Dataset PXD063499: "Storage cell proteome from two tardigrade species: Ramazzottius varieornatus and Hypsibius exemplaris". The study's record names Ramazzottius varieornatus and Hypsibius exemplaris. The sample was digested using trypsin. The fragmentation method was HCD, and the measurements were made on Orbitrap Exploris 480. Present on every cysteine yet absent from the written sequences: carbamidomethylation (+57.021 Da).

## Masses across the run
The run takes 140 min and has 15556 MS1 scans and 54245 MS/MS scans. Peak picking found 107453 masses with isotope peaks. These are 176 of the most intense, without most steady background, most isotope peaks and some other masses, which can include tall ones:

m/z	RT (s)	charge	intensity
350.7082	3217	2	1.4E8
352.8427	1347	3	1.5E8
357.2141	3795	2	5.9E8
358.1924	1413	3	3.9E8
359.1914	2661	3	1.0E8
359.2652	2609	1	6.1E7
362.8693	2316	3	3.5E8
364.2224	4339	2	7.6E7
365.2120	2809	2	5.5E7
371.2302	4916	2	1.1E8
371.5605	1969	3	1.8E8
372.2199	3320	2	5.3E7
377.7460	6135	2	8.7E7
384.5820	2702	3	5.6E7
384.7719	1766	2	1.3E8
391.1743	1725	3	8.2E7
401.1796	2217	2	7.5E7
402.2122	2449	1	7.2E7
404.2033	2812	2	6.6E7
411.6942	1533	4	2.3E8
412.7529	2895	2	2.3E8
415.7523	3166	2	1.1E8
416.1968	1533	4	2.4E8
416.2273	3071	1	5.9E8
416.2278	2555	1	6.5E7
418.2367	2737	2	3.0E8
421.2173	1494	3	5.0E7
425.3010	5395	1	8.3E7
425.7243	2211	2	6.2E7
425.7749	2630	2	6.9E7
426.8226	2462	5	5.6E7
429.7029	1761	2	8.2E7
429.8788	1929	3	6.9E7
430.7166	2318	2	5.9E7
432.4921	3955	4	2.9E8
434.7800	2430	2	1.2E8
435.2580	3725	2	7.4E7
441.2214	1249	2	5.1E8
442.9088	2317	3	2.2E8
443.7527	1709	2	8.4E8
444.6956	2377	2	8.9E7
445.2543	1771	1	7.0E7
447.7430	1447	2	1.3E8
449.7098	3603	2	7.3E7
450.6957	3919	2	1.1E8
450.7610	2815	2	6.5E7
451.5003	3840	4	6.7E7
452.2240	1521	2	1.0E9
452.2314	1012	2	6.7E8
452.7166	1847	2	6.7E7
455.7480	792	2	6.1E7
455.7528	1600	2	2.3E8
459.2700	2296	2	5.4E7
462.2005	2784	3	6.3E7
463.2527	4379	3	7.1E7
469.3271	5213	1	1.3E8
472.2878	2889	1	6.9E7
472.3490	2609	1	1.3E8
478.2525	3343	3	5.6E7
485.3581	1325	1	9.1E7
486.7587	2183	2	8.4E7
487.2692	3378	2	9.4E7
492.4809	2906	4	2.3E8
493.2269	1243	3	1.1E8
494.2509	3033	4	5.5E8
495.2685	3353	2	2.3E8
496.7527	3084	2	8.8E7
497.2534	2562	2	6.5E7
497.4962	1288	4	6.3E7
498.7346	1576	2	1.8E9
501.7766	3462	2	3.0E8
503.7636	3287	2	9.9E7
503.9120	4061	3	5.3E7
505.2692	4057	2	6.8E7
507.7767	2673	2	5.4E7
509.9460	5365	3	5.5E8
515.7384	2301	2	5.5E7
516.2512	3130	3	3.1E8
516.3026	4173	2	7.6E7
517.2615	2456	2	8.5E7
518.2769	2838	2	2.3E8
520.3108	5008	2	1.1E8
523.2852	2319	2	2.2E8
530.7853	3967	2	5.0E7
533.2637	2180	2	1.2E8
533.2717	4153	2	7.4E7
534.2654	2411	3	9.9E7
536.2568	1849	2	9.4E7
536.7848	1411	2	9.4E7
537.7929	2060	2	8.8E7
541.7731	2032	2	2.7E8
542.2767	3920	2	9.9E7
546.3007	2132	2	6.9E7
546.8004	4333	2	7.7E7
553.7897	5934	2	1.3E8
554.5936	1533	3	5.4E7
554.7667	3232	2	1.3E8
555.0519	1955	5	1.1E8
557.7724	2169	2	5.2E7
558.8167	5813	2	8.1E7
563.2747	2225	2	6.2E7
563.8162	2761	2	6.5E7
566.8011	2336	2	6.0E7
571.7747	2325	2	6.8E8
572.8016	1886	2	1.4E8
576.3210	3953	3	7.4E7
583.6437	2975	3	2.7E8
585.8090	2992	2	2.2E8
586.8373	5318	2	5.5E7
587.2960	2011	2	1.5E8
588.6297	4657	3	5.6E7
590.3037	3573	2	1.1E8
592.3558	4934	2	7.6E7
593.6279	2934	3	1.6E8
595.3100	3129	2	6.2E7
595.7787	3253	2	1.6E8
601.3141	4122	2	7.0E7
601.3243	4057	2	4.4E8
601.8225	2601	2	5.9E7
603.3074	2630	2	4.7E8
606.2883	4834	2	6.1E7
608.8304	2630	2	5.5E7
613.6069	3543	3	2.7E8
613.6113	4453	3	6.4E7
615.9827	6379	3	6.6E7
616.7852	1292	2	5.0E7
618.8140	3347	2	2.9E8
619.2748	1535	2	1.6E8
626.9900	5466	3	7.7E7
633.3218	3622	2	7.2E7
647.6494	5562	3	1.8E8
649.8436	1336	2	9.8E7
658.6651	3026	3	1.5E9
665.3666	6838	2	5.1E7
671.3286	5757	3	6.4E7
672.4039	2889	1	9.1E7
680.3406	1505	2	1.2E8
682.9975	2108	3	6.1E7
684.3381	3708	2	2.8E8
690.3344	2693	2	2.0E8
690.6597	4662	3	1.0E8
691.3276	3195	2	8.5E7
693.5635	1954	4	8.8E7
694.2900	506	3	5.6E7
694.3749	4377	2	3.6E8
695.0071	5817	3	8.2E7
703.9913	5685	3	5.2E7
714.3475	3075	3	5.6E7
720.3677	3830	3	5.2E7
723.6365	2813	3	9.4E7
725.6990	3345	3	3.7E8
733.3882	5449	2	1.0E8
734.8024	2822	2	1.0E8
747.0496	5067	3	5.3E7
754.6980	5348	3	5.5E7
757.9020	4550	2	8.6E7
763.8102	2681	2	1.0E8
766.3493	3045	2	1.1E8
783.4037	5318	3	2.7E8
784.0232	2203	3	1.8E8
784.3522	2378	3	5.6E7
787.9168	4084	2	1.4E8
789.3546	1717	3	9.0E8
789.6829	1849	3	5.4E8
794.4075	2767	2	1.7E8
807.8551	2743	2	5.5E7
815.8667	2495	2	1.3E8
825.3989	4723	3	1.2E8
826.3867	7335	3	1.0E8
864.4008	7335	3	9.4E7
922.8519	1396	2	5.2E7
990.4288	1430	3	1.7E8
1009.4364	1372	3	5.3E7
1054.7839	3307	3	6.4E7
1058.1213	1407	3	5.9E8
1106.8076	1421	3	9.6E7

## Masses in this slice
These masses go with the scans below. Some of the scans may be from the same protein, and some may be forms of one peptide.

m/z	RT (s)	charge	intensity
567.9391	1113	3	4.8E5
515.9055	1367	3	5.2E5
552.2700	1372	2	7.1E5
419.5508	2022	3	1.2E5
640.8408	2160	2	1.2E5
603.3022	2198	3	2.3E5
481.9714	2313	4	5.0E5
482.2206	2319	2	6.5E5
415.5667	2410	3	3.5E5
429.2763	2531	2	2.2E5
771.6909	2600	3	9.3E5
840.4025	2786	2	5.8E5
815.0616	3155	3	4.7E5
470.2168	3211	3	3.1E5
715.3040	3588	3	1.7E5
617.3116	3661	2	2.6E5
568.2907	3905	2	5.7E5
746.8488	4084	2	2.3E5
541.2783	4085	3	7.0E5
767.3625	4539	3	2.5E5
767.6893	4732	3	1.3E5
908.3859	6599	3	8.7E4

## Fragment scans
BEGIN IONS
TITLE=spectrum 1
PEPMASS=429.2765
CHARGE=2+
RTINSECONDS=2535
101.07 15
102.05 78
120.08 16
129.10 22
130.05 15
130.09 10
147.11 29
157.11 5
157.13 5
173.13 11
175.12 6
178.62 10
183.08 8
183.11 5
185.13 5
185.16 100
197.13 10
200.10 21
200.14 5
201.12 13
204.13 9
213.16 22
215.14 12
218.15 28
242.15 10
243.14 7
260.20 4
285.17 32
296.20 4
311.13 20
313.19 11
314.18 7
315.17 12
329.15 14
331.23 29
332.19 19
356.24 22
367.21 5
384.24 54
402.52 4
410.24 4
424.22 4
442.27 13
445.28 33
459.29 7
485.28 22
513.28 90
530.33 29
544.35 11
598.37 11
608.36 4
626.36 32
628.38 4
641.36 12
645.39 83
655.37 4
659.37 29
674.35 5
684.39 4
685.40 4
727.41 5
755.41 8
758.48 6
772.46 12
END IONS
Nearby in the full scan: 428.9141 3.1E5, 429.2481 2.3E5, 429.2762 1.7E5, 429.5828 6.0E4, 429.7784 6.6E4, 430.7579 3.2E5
Shortlist:
1. VITVIQGK	almost certain
Annotation:
147.11	y1
204.13	y2
332.19	y3
445.28	y4
544.35	y5
645.39	y6
758.48	y7
213.16	b2
129.10	y1-H2O
130.09	y1-NH3
315.17	y3-NH3
296.20	b3-H2O
185.16	a2
442.27	internal TVIQ
101.07	immonium Q
Probable co-eluting peptide: RQVELEAQLAK [z=3] - y2 218.15, b2 285.17, y3 331.23, b3 384.24, y4 459.29, b4 513.28, y5 530.33, b5 626.36, y6 659.37, y7 772.46

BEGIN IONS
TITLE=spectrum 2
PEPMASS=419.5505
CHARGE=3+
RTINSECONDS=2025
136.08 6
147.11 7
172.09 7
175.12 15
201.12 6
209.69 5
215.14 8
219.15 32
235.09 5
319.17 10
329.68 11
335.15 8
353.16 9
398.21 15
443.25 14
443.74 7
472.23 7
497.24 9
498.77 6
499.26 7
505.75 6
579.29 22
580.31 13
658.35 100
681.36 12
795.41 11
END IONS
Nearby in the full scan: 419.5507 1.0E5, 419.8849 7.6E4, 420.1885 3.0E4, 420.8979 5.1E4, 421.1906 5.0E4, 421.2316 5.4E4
Shortlist:
1. VFTNHPLEGSR	highly likely
Annotation:
175.12	y1
319.17	y3
658.35	y6
329.68	y6^2
795.41	y7
398.21	y7^2
505.75	y9^2
579.29	y10^2
497.24	y9-NH3^2
219.15	a2
335.15	internal TNH-H2O
353.16	internal TNH

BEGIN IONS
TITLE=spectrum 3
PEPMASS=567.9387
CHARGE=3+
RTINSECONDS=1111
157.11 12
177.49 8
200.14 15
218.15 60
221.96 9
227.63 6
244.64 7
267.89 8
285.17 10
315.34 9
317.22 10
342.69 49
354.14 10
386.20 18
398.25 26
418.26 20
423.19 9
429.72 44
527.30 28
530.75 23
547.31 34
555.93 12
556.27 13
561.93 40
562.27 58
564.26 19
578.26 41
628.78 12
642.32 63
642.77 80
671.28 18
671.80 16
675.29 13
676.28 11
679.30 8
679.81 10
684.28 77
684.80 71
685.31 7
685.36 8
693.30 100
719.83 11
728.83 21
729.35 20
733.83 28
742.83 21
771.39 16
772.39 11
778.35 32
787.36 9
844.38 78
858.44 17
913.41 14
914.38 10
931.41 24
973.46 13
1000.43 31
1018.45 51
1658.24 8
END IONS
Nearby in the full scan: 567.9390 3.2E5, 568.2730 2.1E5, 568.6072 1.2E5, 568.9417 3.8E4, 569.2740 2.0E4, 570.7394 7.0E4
Shortlist:
1. RQLEDSDSSHETVAK	almost certain
Annotation:
218.15	y2
317.22	y3
418.26	y4
547.31	y5
342.69	y6^2
771.39	y7
386.20	y7^2
858.44	y8
429.72	y8^2
973.46	y9
530.75	y10^2
285.17	b2
398.25	b3
527.30	b4
642.32	b5
729.35	b6
844.38	b7
931.41	b8
1018.45	b9
578.26	b10^2
642.77	b11^2
693.30	b12^2
742.83	b13^2
778.35	b14^2
200.14	y2-H2O
913.41	b8-H2O
914.38	b8-NH3
1000.43	b9-H2O
684.80	b12-NH3^2
733.83	b13-H2O^2
561.93	p-H2O^3
562.27	p-NH3^3
354.14	internal SHE

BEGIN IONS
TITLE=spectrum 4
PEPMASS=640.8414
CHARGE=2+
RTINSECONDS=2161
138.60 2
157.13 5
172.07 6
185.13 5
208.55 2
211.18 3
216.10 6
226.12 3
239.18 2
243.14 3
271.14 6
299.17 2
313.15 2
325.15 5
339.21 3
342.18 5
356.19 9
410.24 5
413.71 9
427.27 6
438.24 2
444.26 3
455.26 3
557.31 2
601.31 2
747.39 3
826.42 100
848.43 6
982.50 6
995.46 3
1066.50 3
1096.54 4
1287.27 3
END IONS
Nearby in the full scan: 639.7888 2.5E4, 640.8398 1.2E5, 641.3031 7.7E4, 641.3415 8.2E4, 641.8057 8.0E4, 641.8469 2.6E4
Shortlist:
1. ALNGVPQGQSGPR	highly likely
Annotation:
601.31	y6
826.42	y8
413.71	y8^2
982.50	y10
1096.54	y11
185.13	b2
299.17	b3
356.19	b4
455.26	b5
848.43	b9-NH3
157.13	a2
172.07	internal NG
216.10	internal QS
226.12	internal PQ
271.14	internal NGV

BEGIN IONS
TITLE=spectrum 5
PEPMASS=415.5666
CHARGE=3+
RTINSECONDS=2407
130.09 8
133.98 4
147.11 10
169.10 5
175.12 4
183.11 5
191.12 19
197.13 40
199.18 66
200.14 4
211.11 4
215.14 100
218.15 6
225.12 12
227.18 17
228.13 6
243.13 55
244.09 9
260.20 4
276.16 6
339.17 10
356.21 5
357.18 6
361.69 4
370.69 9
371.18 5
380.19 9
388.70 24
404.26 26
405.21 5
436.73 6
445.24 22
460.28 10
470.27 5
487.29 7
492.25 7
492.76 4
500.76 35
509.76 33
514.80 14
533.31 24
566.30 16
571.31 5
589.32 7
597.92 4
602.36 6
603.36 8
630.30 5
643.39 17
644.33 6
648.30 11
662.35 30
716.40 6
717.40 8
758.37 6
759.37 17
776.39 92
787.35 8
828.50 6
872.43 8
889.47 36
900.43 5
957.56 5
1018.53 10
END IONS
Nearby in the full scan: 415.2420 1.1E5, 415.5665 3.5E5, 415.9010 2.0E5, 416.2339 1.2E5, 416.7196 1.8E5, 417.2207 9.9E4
Shortlist:
1. LLEINEETRK	almost certain
Annotation:
147.11	y1
404.26	y3
533.31	y4
662.35	y5
776.39	y6
388.70	y6^2
889.47	y7
445.24	y7^2
509.76	y8^2
566.30	y9^2
227.18	b2
356.21	b3
130.09	y1-NH3
644.33	y5-H2O
758.37	y6-H2O
759.37	y6-NH3
380.19	y6-NH3^2
436.73	y7-NH3^2
500.76	y8-H2O^2
199.18	a2
200.14	internal IN-CO
215.14	internal LE-CO
225.12	internal LE-H2O
228.13	internal IN
243.13	internal LE
244.09	internal NE
339.17	internal EIN-H2O
357.18	internal EIN

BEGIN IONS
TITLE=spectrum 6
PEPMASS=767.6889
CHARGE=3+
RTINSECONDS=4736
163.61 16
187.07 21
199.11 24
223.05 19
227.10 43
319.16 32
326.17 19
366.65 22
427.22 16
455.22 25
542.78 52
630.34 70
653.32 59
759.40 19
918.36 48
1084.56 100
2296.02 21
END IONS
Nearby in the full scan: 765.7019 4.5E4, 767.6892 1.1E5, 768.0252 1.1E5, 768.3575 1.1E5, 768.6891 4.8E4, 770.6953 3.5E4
Shortlist:
1. M(ox)ENGGLNGELGEPEVEPTIN(deam)GK	about even
Annotation:
319.16	y3
630.34	y6
759.40	y7
1084.56	y10
542.78	y10^2
918.36	b9
187.07	internal GE
199.11	internal PT
227.10	internal EP
326.17	internal PEV
427.22	internal VEPT
455.22	internal EPEV
653.32	internal PEVEPT

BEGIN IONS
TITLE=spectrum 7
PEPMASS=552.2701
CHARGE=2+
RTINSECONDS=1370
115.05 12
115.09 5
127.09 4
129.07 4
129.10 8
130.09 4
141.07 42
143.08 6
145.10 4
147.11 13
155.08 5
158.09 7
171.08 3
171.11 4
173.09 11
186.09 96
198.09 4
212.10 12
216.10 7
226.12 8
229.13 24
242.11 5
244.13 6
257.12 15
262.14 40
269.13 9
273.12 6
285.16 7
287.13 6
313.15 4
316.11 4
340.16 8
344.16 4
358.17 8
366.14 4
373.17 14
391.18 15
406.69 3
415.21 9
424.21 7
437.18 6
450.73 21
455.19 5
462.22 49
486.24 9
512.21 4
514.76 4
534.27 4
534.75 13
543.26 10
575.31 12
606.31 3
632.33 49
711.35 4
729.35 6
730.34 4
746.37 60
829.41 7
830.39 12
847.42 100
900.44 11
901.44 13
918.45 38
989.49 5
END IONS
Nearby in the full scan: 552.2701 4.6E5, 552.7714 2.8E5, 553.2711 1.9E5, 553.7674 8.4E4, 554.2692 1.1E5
Shortlist:
1. GGAATNGIAEDK	almost certain
Annotation:
147.11	y1
262.14	y2
391.18	y3
462.22	y4
575.31	y5
632.33	y6
746.37	y7
847.42	y8
424.21	y8^2
918.45	y9
989.49	y10
115.05	b2
186.09	b3
257.12	b4
358.17	b5
129.10	y1-H2O
130.09	y1-NH3
244.13	y2-H2O
373.17	y3-H2O
729.35	y7-NH3
829.41	y8-H2O
830.39	y8-NH3
415.21	y8-H2O^2
900.44	y9-H2O
450.73	y9-H2O^2
486.24	y10-H2O^2
514.76	y11-H2O^2
340.16	b5-H2O
455.19	b6-NH3
512.21	b7-NH3
158.09	a3
229.13	a4
543.26	p-H2O^2
115.09	internal AA-CO
129.07	internal GA
143.08	internal AA
145.10	internal AT-CO
155.08	internal AT-H2O
171.11	internal GI
173.09	internal AT
198.09	internal TN-H2O
216.10	internal TN
269.13	internal ATN-H2O
273.12	internal TNG
285.16	internal NGI
287.13	internal ATN
316.11	internal AED
344.16	internal ATNG

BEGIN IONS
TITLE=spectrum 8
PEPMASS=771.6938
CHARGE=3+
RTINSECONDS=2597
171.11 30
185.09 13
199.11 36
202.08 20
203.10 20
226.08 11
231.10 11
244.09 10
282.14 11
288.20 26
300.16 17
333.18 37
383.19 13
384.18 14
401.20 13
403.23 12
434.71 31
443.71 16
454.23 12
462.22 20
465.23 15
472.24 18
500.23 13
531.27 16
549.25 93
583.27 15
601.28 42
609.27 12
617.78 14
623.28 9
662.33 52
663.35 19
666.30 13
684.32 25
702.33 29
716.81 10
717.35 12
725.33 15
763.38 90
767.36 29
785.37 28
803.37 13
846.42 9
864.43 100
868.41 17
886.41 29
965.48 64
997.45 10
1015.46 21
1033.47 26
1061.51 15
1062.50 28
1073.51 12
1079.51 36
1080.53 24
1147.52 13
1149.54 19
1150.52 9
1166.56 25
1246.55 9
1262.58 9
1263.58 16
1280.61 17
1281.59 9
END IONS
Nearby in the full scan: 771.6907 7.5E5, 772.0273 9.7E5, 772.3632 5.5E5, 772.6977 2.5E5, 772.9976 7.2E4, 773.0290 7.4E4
Shortlist:
1. TPTTAETTTENSNTTTLSEGEK	highly likely
Annotation:
333.18	y3
462.22	y4
549.25	y5
662.33	y6
763.38	y7
864.43	y8
965.48	y9
1079.51	y10
1166.56	y11
199.11	b2
300.16	b3
401.20	b4
472.24	b5
601.28	b6
702.33	b7
1033.47	b10
846.42	y8-H2O
1061.51	y10-H2O
1062.50	y10-NH3
1149.54	y11-NH3
1262.58	y12-H2O
1263.58	y12-NH3
282.14	b3-H2O
383.19	b4-H2O
454.23	b5-H2O
583.27	b6-H2O
684.32	b7-H2O
785.37	b8-H2O
886.41	b9-H2O
1015.46	b10-H2O
171.11	a2
185.09	internal TT-H2O
202.08	internal NS
203.10	internal TT
226.08	internal EN-H2O
231.10	internal ET
244.09	internal EN
500.23	internal PTTAE

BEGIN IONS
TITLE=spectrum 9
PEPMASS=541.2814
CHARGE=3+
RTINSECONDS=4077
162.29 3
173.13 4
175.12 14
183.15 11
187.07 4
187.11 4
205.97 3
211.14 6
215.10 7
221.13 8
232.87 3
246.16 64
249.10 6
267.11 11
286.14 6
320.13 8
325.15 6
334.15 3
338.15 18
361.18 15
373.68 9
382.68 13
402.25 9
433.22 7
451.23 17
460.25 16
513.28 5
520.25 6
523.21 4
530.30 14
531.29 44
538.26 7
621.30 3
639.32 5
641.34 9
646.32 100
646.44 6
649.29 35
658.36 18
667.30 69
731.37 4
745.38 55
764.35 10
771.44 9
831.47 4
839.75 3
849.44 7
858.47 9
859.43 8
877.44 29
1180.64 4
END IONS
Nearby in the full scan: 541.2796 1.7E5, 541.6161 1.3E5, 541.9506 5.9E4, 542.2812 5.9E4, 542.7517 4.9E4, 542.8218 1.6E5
Shortlist:
1. EHALSEPLVDAVDAR	highly likely
Annotation:
175.12	y1
246.16	y2
361.18	y3
460.25	y4
531.29	y5
646.32	y6
745.38	y7
858.47	y8
267.11	b2
338.15	b3
451.23	b4
538.26	b5
667.30	b6
334.15	b6^2
764.35	b7
382.68	b7^2
877.44	b8
513.28	y5-H2O
249.10	b2-H2O
320.13	b3-H2O
433.22	b4-H2O
520.25	b5-H2O
649.29	b6-H2O
325.15	b6-H2O^2
373.68	b7-H2O^2
859.43	b8-H2O
849.44	a8
183.15	internal PL-CO
187.07	internal DA
187.11	internal VD-CO
211.14	internal PL
215.10	internal VD

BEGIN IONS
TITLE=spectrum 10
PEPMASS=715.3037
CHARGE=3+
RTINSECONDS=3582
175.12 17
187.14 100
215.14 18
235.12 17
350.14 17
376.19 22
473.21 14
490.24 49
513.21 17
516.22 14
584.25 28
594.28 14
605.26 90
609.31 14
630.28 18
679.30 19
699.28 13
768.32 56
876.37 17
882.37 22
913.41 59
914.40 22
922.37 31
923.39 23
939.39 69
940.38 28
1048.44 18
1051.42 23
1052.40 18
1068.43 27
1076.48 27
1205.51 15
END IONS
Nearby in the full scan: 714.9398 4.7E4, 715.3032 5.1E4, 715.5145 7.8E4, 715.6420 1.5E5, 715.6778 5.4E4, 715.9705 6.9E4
Shortlist:
1. TLDPHDYAYEGNYDNSNR	almost certain
Annotation:
175.12	y1
376.19	y3
490.24	y4
605.26	y5
768.32	y6
882.37	y7
939.39	y8
1068.43	y9
215.14	b2
679.30	b6
913.41	b8
1076.48	b9
1205.51	b10
473.21	y4-NH3
922.37	y8-NH3
1051.42	y9-NH3
187.14	a2
235.12	internal PH
513.21	internal PHDY
584.25	internal PHDYA

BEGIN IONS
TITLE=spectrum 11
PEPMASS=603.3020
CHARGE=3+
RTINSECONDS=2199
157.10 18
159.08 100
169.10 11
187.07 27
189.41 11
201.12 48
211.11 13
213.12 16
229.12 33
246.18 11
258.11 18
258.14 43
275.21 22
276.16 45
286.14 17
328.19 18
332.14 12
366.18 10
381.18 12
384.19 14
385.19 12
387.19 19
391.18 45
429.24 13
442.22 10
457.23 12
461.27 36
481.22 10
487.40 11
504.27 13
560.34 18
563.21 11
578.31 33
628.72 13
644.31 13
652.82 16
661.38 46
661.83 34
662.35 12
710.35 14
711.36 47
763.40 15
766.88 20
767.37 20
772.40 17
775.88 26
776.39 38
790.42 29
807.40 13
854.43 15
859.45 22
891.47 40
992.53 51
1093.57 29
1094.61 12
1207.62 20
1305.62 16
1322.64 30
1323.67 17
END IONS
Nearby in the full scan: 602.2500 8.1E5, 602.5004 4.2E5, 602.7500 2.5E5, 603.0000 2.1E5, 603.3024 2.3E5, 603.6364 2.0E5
Shortlist:
1. TGVEVDNTTTETVGEKK	almost certain
Annotation:
275.21	y2
461.27	y4
560.34	y5
661.38	y6
790.42	y7
891.47	y8
992.53	y9
1093.57	y10
1207.62	y11
1322.64	y12
661.83	y12^2
711.36	y13^2
775.88	y14^2
159.08	b2
258.14	b3
387.19	b4
1305.62	y12-NH3
652.82	y12-H2O^2
766.88	y14-H2O^2
767.37	y14-NH3^2
157.10	internal GV
187.07	internal GE
201.12	internal TV
211.11	internal VE-H2O
229.12	internal VE
286.14	internal GVE
328.19	internal VEV

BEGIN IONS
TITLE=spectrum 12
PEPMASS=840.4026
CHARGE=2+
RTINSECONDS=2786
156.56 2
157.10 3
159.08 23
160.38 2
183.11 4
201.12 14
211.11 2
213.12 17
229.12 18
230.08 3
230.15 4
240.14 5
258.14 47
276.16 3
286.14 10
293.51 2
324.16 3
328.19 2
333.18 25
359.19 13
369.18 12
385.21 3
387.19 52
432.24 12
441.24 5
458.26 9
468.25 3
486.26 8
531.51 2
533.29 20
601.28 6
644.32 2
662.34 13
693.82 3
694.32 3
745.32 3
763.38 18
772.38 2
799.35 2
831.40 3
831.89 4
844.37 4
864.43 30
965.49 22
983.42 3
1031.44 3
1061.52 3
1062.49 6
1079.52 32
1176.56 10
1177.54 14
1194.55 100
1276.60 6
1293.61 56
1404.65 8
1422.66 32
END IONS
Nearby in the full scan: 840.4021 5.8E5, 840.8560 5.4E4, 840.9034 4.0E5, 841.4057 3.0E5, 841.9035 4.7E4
Compared with scan 11, the neutral mass is about 128.09 Da lighter. Shared peaks include that scan's b2, b3 and b4. Moved by the same mass: scan 11's y4 to 333.18 (y3 here), y5 to 432.24 (y4 here), y6 to 533.29 (y5 here), y7 to 662.34 (y6 here), y8 to 763.38 (y7 here).
Shortlist:
1. TGVEVDNTTTETVGEK	almost certain
Annotation:
276.16	y2
333.18	y3
432.24	y4
533.29	y5
662.34	y6
763.38	y7
864.43	y8
965.49	y9
1079.52	y10
1194.55	y11
1293.61	y12
1422.66	y13
159.08	b2
258.14	b3
387.19	b4
486.26	b5
601.28	b6
1404.65	b14
644.32	y6-H2O
1061.52	y10-H2O
1062.49	y10-NH3
240.14	b3-H2O
369.18	b4-H2O
468.25	b5-H2O
799.35	b8-NH3
230.15	a3
359.19	a4
458.26	a5
831.40	p-H2O^2
831.89	p-NH3^2
157.10	internal GV
183.11	internal TV-H2O
201.12	internal TV
211.11	internal VE-H2O
229.12	internal VE
230.08	internal DN
286.14	internal GVE
328.19	internal VEV

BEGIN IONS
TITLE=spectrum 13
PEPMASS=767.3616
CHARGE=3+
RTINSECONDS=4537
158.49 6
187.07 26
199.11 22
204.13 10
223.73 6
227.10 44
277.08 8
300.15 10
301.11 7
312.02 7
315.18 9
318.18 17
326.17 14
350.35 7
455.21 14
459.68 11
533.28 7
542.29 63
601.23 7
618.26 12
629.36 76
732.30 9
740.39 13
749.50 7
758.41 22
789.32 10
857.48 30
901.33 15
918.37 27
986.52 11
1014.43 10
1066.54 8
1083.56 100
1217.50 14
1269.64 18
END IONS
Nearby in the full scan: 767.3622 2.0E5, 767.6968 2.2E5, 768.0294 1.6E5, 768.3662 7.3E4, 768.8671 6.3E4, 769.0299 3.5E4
Shortlist:
1. M(ox)ENGGLNGELGEPEVEPTINGK	almost certain
Annotation:
204.13	y2
318.18	y3
629.36	y6
315.18	y6^2
758.41	y7
857.48	y8
986.52	y9
1083.56	y10
542.29	y10^2
1269.64	y12
277.08	b2
618.26	b6
732.30	b7
789.32	b8
918.37	b9
1217.50	b12
740.39	y7-H2O
1066.54	y10-NH3
533.28	y10-H2O^2
601.23	b6-NH3
901.33	b9-NH3
1014.43	b10-NH3
187.07	internal GE
199.11	internal PT
227.10	internal EP
300.15	internal GEL
301.11	internal ENG
326.17	internal PEV
455.21	internal EPEV

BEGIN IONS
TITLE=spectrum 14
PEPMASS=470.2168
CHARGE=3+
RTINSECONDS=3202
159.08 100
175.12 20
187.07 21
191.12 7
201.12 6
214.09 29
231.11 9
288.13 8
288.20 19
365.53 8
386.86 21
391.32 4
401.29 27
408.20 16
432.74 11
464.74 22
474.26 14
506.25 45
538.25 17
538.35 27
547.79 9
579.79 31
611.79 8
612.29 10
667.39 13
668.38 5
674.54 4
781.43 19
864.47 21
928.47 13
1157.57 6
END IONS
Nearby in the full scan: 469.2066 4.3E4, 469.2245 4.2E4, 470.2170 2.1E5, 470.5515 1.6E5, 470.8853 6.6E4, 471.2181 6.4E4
Shortlist:
1. DAFM(ox)M(ox)NEHLIR	almost certain
Annotation:
175.12	y1
288.20	y2
401.29	y3
538.35	y4
667.39	y5
781.43	y6
928.47	y7
464.74	y7^2
538.25	y8^2
611.79	y9^2
408.20	y9^3
187.07	b2
864.47	y7-CH4SO
432.74	y7-CH4SO^2
506.25	y8-CH4SO^2
579.79	y9-CH4SO^2
159.08	a2
612.29	y9^2+i

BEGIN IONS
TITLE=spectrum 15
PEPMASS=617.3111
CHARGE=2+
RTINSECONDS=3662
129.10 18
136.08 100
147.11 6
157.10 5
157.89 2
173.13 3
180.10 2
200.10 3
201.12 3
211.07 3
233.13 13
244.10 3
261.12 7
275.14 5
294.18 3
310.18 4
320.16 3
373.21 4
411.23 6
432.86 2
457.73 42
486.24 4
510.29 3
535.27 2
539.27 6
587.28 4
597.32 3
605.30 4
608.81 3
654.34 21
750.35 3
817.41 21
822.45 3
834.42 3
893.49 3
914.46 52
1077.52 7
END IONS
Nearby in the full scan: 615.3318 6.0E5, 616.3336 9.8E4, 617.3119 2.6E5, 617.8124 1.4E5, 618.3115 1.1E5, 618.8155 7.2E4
Shortlist:
1. GVYPYGSVTYK	almost certain
Annotation:
147.11	y1
310.18	y2
411.23	y3
510.29	y4
597.32	y5
654.34	y6
817.41	y7
914.46	y8
457.73	y8^2
1077.52	y9
539.27	y9^2
157.10	b2
320.16	b3
129.10	a2
173.13	internal VT-CO
201.12	internal VT
233.13	internal YP-CO
261.12	internal YP
605.30	internal PYGSVT
136.08	immonium Y

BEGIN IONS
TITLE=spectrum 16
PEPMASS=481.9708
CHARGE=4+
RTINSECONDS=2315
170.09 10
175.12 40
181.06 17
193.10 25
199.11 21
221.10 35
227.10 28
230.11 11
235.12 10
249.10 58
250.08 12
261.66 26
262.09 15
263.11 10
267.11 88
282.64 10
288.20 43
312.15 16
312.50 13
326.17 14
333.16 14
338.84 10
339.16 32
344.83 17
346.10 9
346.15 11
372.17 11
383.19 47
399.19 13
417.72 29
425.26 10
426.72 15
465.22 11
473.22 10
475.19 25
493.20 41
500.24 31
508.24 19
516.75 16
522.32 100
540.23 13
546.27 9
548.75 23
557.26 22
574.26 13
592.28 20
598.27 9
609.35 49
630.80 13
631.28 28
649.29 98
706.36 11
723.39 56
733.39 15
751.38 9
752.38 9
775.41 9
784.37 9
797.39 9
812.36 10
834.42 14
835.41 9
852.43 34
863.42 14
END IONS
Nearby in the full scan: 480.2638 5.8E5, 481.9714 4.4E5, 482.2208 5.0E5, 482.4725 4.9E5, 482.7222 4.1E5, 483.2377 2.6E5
Shortlist:
1. EHPEVGYNM(ox)ENSPHLR	almost certain
Annotation:
175.12	y1
288.20	y2
425.26	y3
522.32	y4
261.66	y4^2
609.35	y5
723.39	y6
852.43	y7
426.72	y7^2
500.24	y8^2
557.26	y9^2
267.11	b2
493.20	b4
592.28	b5
649.29	b6
812.36	b7
706.36	y6-NH3
834.42	y7-H2O
835.41	y7-NH3
417.72	y7-H2O^2
548.75	y9-NH3^2
249.10	b2-H2O
346.15	b3-H2O
475.19	b4-H2O
574.26	b5-H2O
631.28	b6-H2O
199.11	internal PE-CO
227.10	internal PE
235.12	internal HP
262.09	internal NM(ox)
326.17	internal PEV
383.19	internal PEVG

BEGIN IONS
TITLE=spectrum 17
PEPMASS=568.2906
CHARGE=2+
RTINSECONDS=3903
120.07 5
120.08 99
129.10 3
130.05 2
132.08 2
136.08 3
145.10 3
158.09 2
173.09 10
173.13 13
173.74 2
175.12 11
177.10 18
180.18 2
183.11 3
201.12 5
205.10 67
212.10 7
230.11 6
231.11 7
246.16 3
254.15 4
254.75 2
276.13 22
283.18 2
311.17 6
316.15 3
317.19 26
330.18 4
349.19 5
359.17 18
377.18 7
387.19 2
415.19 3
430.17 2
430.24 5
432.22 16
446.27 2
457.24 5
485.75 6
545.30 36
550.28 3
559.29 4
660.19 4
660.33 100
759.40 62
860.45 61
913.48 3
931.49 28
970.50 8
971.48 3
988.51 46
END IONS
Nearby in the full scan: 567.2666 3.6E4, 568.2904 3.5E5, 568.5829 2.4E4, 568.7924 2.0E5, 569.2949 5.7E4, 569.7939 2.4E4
Shortlist:
1. FGATVDLDAAR	almost certain
Annotation:
175.12	y1
246.16	y2
317.19	y3
432.22	y4
545.30	y5
660.33	y6
759.40	y7
860.45	y8
931.49	y9
988.51	y10
205.10	b2
276.13	b3
377.18	b4
158.09	y1-NH3
415.19	y4-NH3
913.48	y9-H2O
457.24	y9-H2O^2
970.50	y10-H2O
971.48	y10-NH3
485.75	y10-H2O^2
359.17	b4-H2O
177.10	a2
349.19	a4
559.29	p-H2O^2
145.10	internal AT-CO
173.09	internal AT
173.13	internal TV-CO
183.11	internal TV-H2O
201.12	internal TV
212.10	internal GAT-H2O
230.11	internal GAT
316.15	internal TVD
120.08	immonium F

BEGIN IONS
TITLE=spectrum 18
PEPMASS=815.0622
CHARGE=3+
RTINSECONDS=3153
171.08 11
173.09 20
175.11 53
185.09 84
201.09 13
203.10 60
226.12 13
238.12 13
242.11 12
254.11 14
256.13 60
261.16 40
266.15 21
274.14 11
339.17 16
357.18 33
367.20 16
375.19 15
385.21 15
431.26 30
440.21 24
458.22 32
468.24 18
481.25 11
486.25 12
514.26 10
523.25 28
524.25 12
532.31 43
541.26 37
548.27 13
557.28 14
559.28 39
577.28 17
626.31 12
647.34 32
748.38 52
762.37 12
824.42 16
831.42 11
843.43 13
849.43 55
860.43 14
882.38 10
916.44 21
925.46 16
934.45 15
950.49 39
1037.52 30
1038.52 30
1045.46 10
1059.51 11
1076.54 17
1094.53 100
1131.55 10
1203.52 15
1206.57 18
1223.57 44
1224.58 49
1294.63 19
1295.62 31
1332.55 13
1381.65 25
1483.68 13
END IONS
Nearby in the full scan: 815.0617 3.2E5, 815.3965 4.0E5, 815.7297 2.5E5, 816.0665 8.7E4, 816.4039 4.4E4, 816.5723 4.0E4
Shortlist:
1. TTATTTPSVTTSAEGSTTTDTGLNK	almost certain
Annotation:
261.16	y2
431.26	y4
532.31	y5
647.34	y6
748.38	y7
849.43	y8
950.49	y9
1037.52	y10
1094.53	y11
1223.57	y12
1294.63	y13
1381.65	y14
203.10	b2
274.14	b3
375.19	b4
577.28	b6
860.43	b9
831.42	y8-H2O
1076.54	y11-H2O
185.09	b2-H2O
256.13	b3-H2O
357.18	b4-H2O
458.22	b5-H2O
559.28	b6-H2O
1131.55	b12-H2O
175.11	a2
173.09	internal TA
201.09	internal AE
385.21	internal TPSV
486.25	internal PSVTT
1038.52	y10+i
1224.58	y12+i

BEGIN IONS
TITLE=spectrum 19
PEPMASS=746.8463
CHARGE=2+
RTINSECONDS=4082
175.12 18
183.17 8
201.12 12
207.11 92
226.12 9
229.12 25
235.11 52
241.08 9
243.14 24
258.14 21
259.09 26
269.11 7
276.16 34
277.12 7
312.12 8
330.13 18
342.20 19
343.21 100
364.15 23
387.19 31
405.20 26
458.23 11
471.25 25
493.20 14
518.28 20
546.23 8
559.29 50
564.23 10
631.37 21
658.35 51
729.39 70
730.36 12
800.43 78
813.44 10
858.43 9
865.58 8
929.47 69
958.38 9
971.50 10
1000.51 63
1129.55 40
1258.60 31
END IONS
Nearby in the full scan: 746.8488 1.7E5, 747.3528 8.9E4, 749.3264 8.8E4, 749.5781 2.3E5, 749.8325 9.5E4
Shortlist:
1. SFEEAEAAVTDPAR	almost certain
Annotation:
175.12	y1
343.21	y3
458.23	y4
559.29	y5
658.35	y6
729.39	y7
800.43	y8
929.47	y9
1000.51	y10
1129.55	y11
1258.60	y12
235.11	b2
364.15	b3
493.20	b4
564.23	b5
546.23	b5-H2O
207.11	a2
201.12	internal VT
241.08	internal EE-H2O
259.09	internal EE
277.12	internal FE
312.12	internal EEA-H2O
330.13	internal EEA
387.19	internal AVTD

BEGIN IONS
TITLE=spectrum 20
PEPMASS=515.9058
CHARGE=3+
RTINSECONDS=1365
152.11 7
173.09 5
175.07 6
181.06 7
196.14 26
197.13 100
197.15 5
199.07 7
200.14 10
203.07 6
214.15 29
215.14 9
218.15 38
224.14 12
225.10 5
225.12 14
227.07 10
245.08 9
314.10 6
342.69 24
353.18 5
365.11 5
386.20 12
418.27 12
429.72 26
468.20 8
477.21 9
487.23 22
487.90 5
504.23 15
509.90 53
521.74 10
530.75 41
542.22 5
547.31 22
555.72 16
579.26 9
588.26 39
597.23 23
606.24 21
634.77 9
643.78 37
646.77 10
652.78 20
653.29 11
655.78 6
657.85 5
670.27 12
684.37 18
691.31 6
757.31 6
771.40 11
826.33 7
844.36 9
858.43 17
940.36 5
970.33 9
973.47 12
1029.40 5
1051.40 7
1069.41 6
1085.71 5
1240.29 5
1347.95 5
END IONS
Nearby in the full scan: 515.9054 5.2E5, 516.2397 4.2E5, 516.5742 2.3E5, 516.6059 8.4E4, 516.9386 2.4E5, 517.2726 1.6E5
Compared with scan 3, the neutral mass is about 156.10 Da lighter. Shared peaks include that scan's y5, y6^2, y7, y7^2, y8, y8^2, y9 and y10^2.
Shortlist:
1. QLEDSDSSHETVAK	almost certain
Annotation:
218.15	y2
418.27	y4
547.31	y5
684.37	y6
342.69	y6^2
771.40	y7
386.20	y7^2
858.43	y8
429.72	y8^2
973.47	y9
487.23	y9^2
530.75	y10^2
588.26	y11^2
652.78	y12^2
200.14	y2-H2O
521.74	y10-H2O^2
579.26	y11-H2O^2
643.78	y12-H2O^2
224.14	b2-H2O
225.12	b2-NH3
353.18	b3-H2O
468.20	b4-H2O
670.27	b6-H2O
757.31	b7-H2O
555.72	b10-H2O^2
606.24	b11-H2O^2
655.78	b12-H2O^2
214.15	a2
509.90	p-H2O^3
175.07	internal SS
203.07	internal DS
225.10	internal SH
227.07	internal ED-H2O
245.08	internal ED

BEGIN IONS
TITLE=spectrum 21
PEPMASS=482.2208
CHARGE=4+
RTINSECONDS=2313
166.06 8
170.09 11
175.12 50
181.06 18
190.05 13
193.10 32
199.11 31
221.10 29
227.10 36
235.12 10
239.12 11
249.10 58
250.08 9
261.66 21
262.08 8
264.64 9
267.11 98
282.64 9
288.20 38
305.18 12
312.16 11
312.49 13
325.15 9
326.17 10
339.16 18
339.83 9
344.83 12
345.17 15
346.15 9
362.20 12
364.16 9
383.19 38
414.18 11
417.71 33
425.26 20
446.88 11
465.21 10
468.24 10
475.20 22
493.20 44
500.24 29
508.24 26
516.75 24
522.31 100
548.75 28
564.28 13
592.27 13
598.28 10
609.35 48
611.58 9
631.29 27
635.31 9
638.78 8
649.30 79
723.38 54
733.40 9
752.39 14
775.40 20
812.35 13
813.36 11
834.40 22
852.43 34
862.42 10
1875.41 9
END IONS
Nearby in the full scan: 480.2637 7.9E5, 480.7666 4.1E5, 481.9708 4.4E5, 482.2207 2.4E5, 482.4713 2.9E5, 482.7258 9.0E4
Shortlist:
1. EHPEVGYNM(ox)ENSPHLR as its M+1 isotope	almost certain
Annotation:
175.12	y1
288.20	y2
425.26	y3
522.31	y4
261.66	y4^2
609.35	y5
305.18	y5^2
723.38	y6
362.20	y6^2
852.43	y7
500.24	y8^2
638.78	y10^2
267.11	b2
364.16	b3
493.20	b4
592.27	b5
649.30	b6
325.15	b6^2
812.35	b7
417.71	y7-H2O^2
468.24	y8-CH4SO^2
548.75	y9-NH3^2
249.10	b2-H2O
346.15	b3-H2O
475.20	b4-H2O
631.29	b6-H2O
239.12	a2
465.21	a4
564.28	a5
199.11	internal PE-CO
227.10	internal PE
235.12	internal HP
262.08	internal NM(ox)
326.17	internal PEV
383.19	internal PEVG

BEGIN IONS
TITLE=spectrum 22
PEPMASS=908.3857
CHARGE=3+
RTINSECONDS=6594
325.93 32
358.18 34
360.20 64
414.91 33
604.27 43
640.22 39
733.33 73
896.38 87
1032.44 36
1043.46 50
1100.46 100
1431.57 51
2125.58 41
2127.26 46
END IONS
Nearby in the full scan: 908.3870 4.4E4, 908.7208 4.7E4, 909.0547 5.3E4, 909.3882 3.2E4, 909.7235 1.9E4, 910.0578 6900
Shortlist:
1. TDNADSAPIM(ox)LFDSEGFYEEDGQR	highly likely
Annotation:
360.20	y3
604.27	y5
896.38	y7
1043.46	y8
1100.46	y9
1431.57	y12
1032.44	b10
358.18	internal PIM(ox)

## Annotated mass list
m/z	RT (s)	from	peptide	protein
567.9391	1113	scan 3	RQLEDSDSSHETVAK	Serine/threonine-protein phosphatase 4 regulatory subunit 2 (A0A1D1W3I9)
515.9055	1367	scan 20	QLEDSDSSHETVAK	Serine/threonine-protein phosphatase 4 regulatory subunit 2 (A0A1D1W3I9)
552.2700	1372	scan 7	GGAATNGIAEDK	type I protein arginine methyltransferase (A0A1D1W0V5)
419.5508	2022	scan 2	VFTNHPLEGSR	Glycogen debranching enzyme (A0A1D1UKN9)
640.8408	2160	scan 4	ALNGVPQGQSGPR	LolA-like domain-containing protein (A0A1D1UXM3)
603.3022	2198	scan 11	TGVEVDNTTTETVGEKK	Serine/threonine-protein phosphatase 4 regulatory subunit 2 (A0A1D1W3I9)
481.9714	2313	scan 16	EHPEVGYNM(ox)ENSPHLR	Glycogen debranching enzyme (A0A1D1UKN9)
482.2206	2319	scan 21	EHPEVGYNM(ox)ENSPHLR as its M+1 isotope	Glycogen debranching enzyme (A0A1D1UKN9)
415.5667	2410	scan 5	LLEINEETRK	Glycogen debranching enzyme (A0A1D1UKN9)
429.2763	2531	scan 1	VITVIQGK	type I protein arginine methyltransferase (A0A1D1W0V5)
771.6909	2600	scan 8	TPTTAETTTENSNTTTLSEGEK	Serine/threonine-protein phosphatase 4 regulatory subunit 2 (A0A1D1W3I9)
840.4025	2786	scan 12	TGVEVDNTTTETVGEK	Serine/threonine-protein phosphatase 4 regulatory subunit 2 (A0A1D1W3I9)
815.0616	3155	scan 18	TTATTTPSVTTSAEGSTTTDTGLNK	Serine/threonine-protein phosphatase 4 regulatory subunit 2 (A0A1D1W3I9)
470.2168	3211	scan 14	DAFM(ox)M(ox)NEHLIR	type I protein arginine methyltransferase (A0A1D1W0V5)
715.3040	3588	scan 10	TLDPHDYAYEGNYDNSNR	Glycogen debranching enzyme (A0A1D1UKN9)
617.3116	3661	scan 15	GVYPYGSVTYK	Glycogen debranching enzyme (A0A1D1UKN9)
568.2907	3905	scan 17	FGATVDLDAAR	Glycogen debranching enzyme (A0A1D1UKN9)
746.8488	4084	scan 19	SFEEAEAAVTDPAR	Glycogen debranching enzyme (A0A1D1UKN9)
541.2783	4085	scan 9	EHALSEPLVDAVDAR	type I protein arginine methyltransferase (A0A1D1W0V5)
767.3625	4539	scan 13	M(ox)ENGGLNGELGEPEVEPTINGK	Serine/threonine-protein phosphatase 4 regulatory subunit 2 (A0A1D1W3I9)
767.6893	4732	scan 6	M(ox)ENGGLNGELGEPEVEPTIN(deam)GK (uncertain)	Serine/threonine-protein phosphatase 4 regulatory subunit 2 (A0A1D1W3I9), if the peptide is right
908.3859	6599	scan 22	TDNADSAPIM(ox)LFDSEGFYEEDGQR	LolA-like domain-containing protein (A0A1D1UXM3)

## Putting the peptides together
- Scans 1, 7, 9 and 14: 4 peptides of type I protein arginine methyltransferase (RvY_17075-1, A0A1D1W0V5). These scans cover residues 26-37, 70-80, 130-137 and 223-237 of its 365 residues.
- Scans 2, 5, 10, 15, 16, 17, 19 and 21: 7 peptides of Glycogen debranching enzyme (RvY_02714-1, A0A1D1UKN9). These scans cover residues 54-64, 240-255, 353-363, 453-466, 836-845, 1307-1317 and 1419-1436 of its 1542 residues.
- Scans 3, 8, 11, 12, 13, 18 and 20: 7 peptides of Serine/threonine-protein phosphatase 4 regulatory subunit 2 (RvY_17823-1, A0A1D1W3I9). These scans cover residues 206-230, 238-259, 266-280, 285-306 and 313-329 of its 343 residues. Scan 6 may belong here too.
- Scans 4 and 22: 2 peptides of LolA-like domain-containing protein (RvY_04192-1, A0A1D1UXM3). These scans cover residues 66-89 and 220-232 of its 680 residues.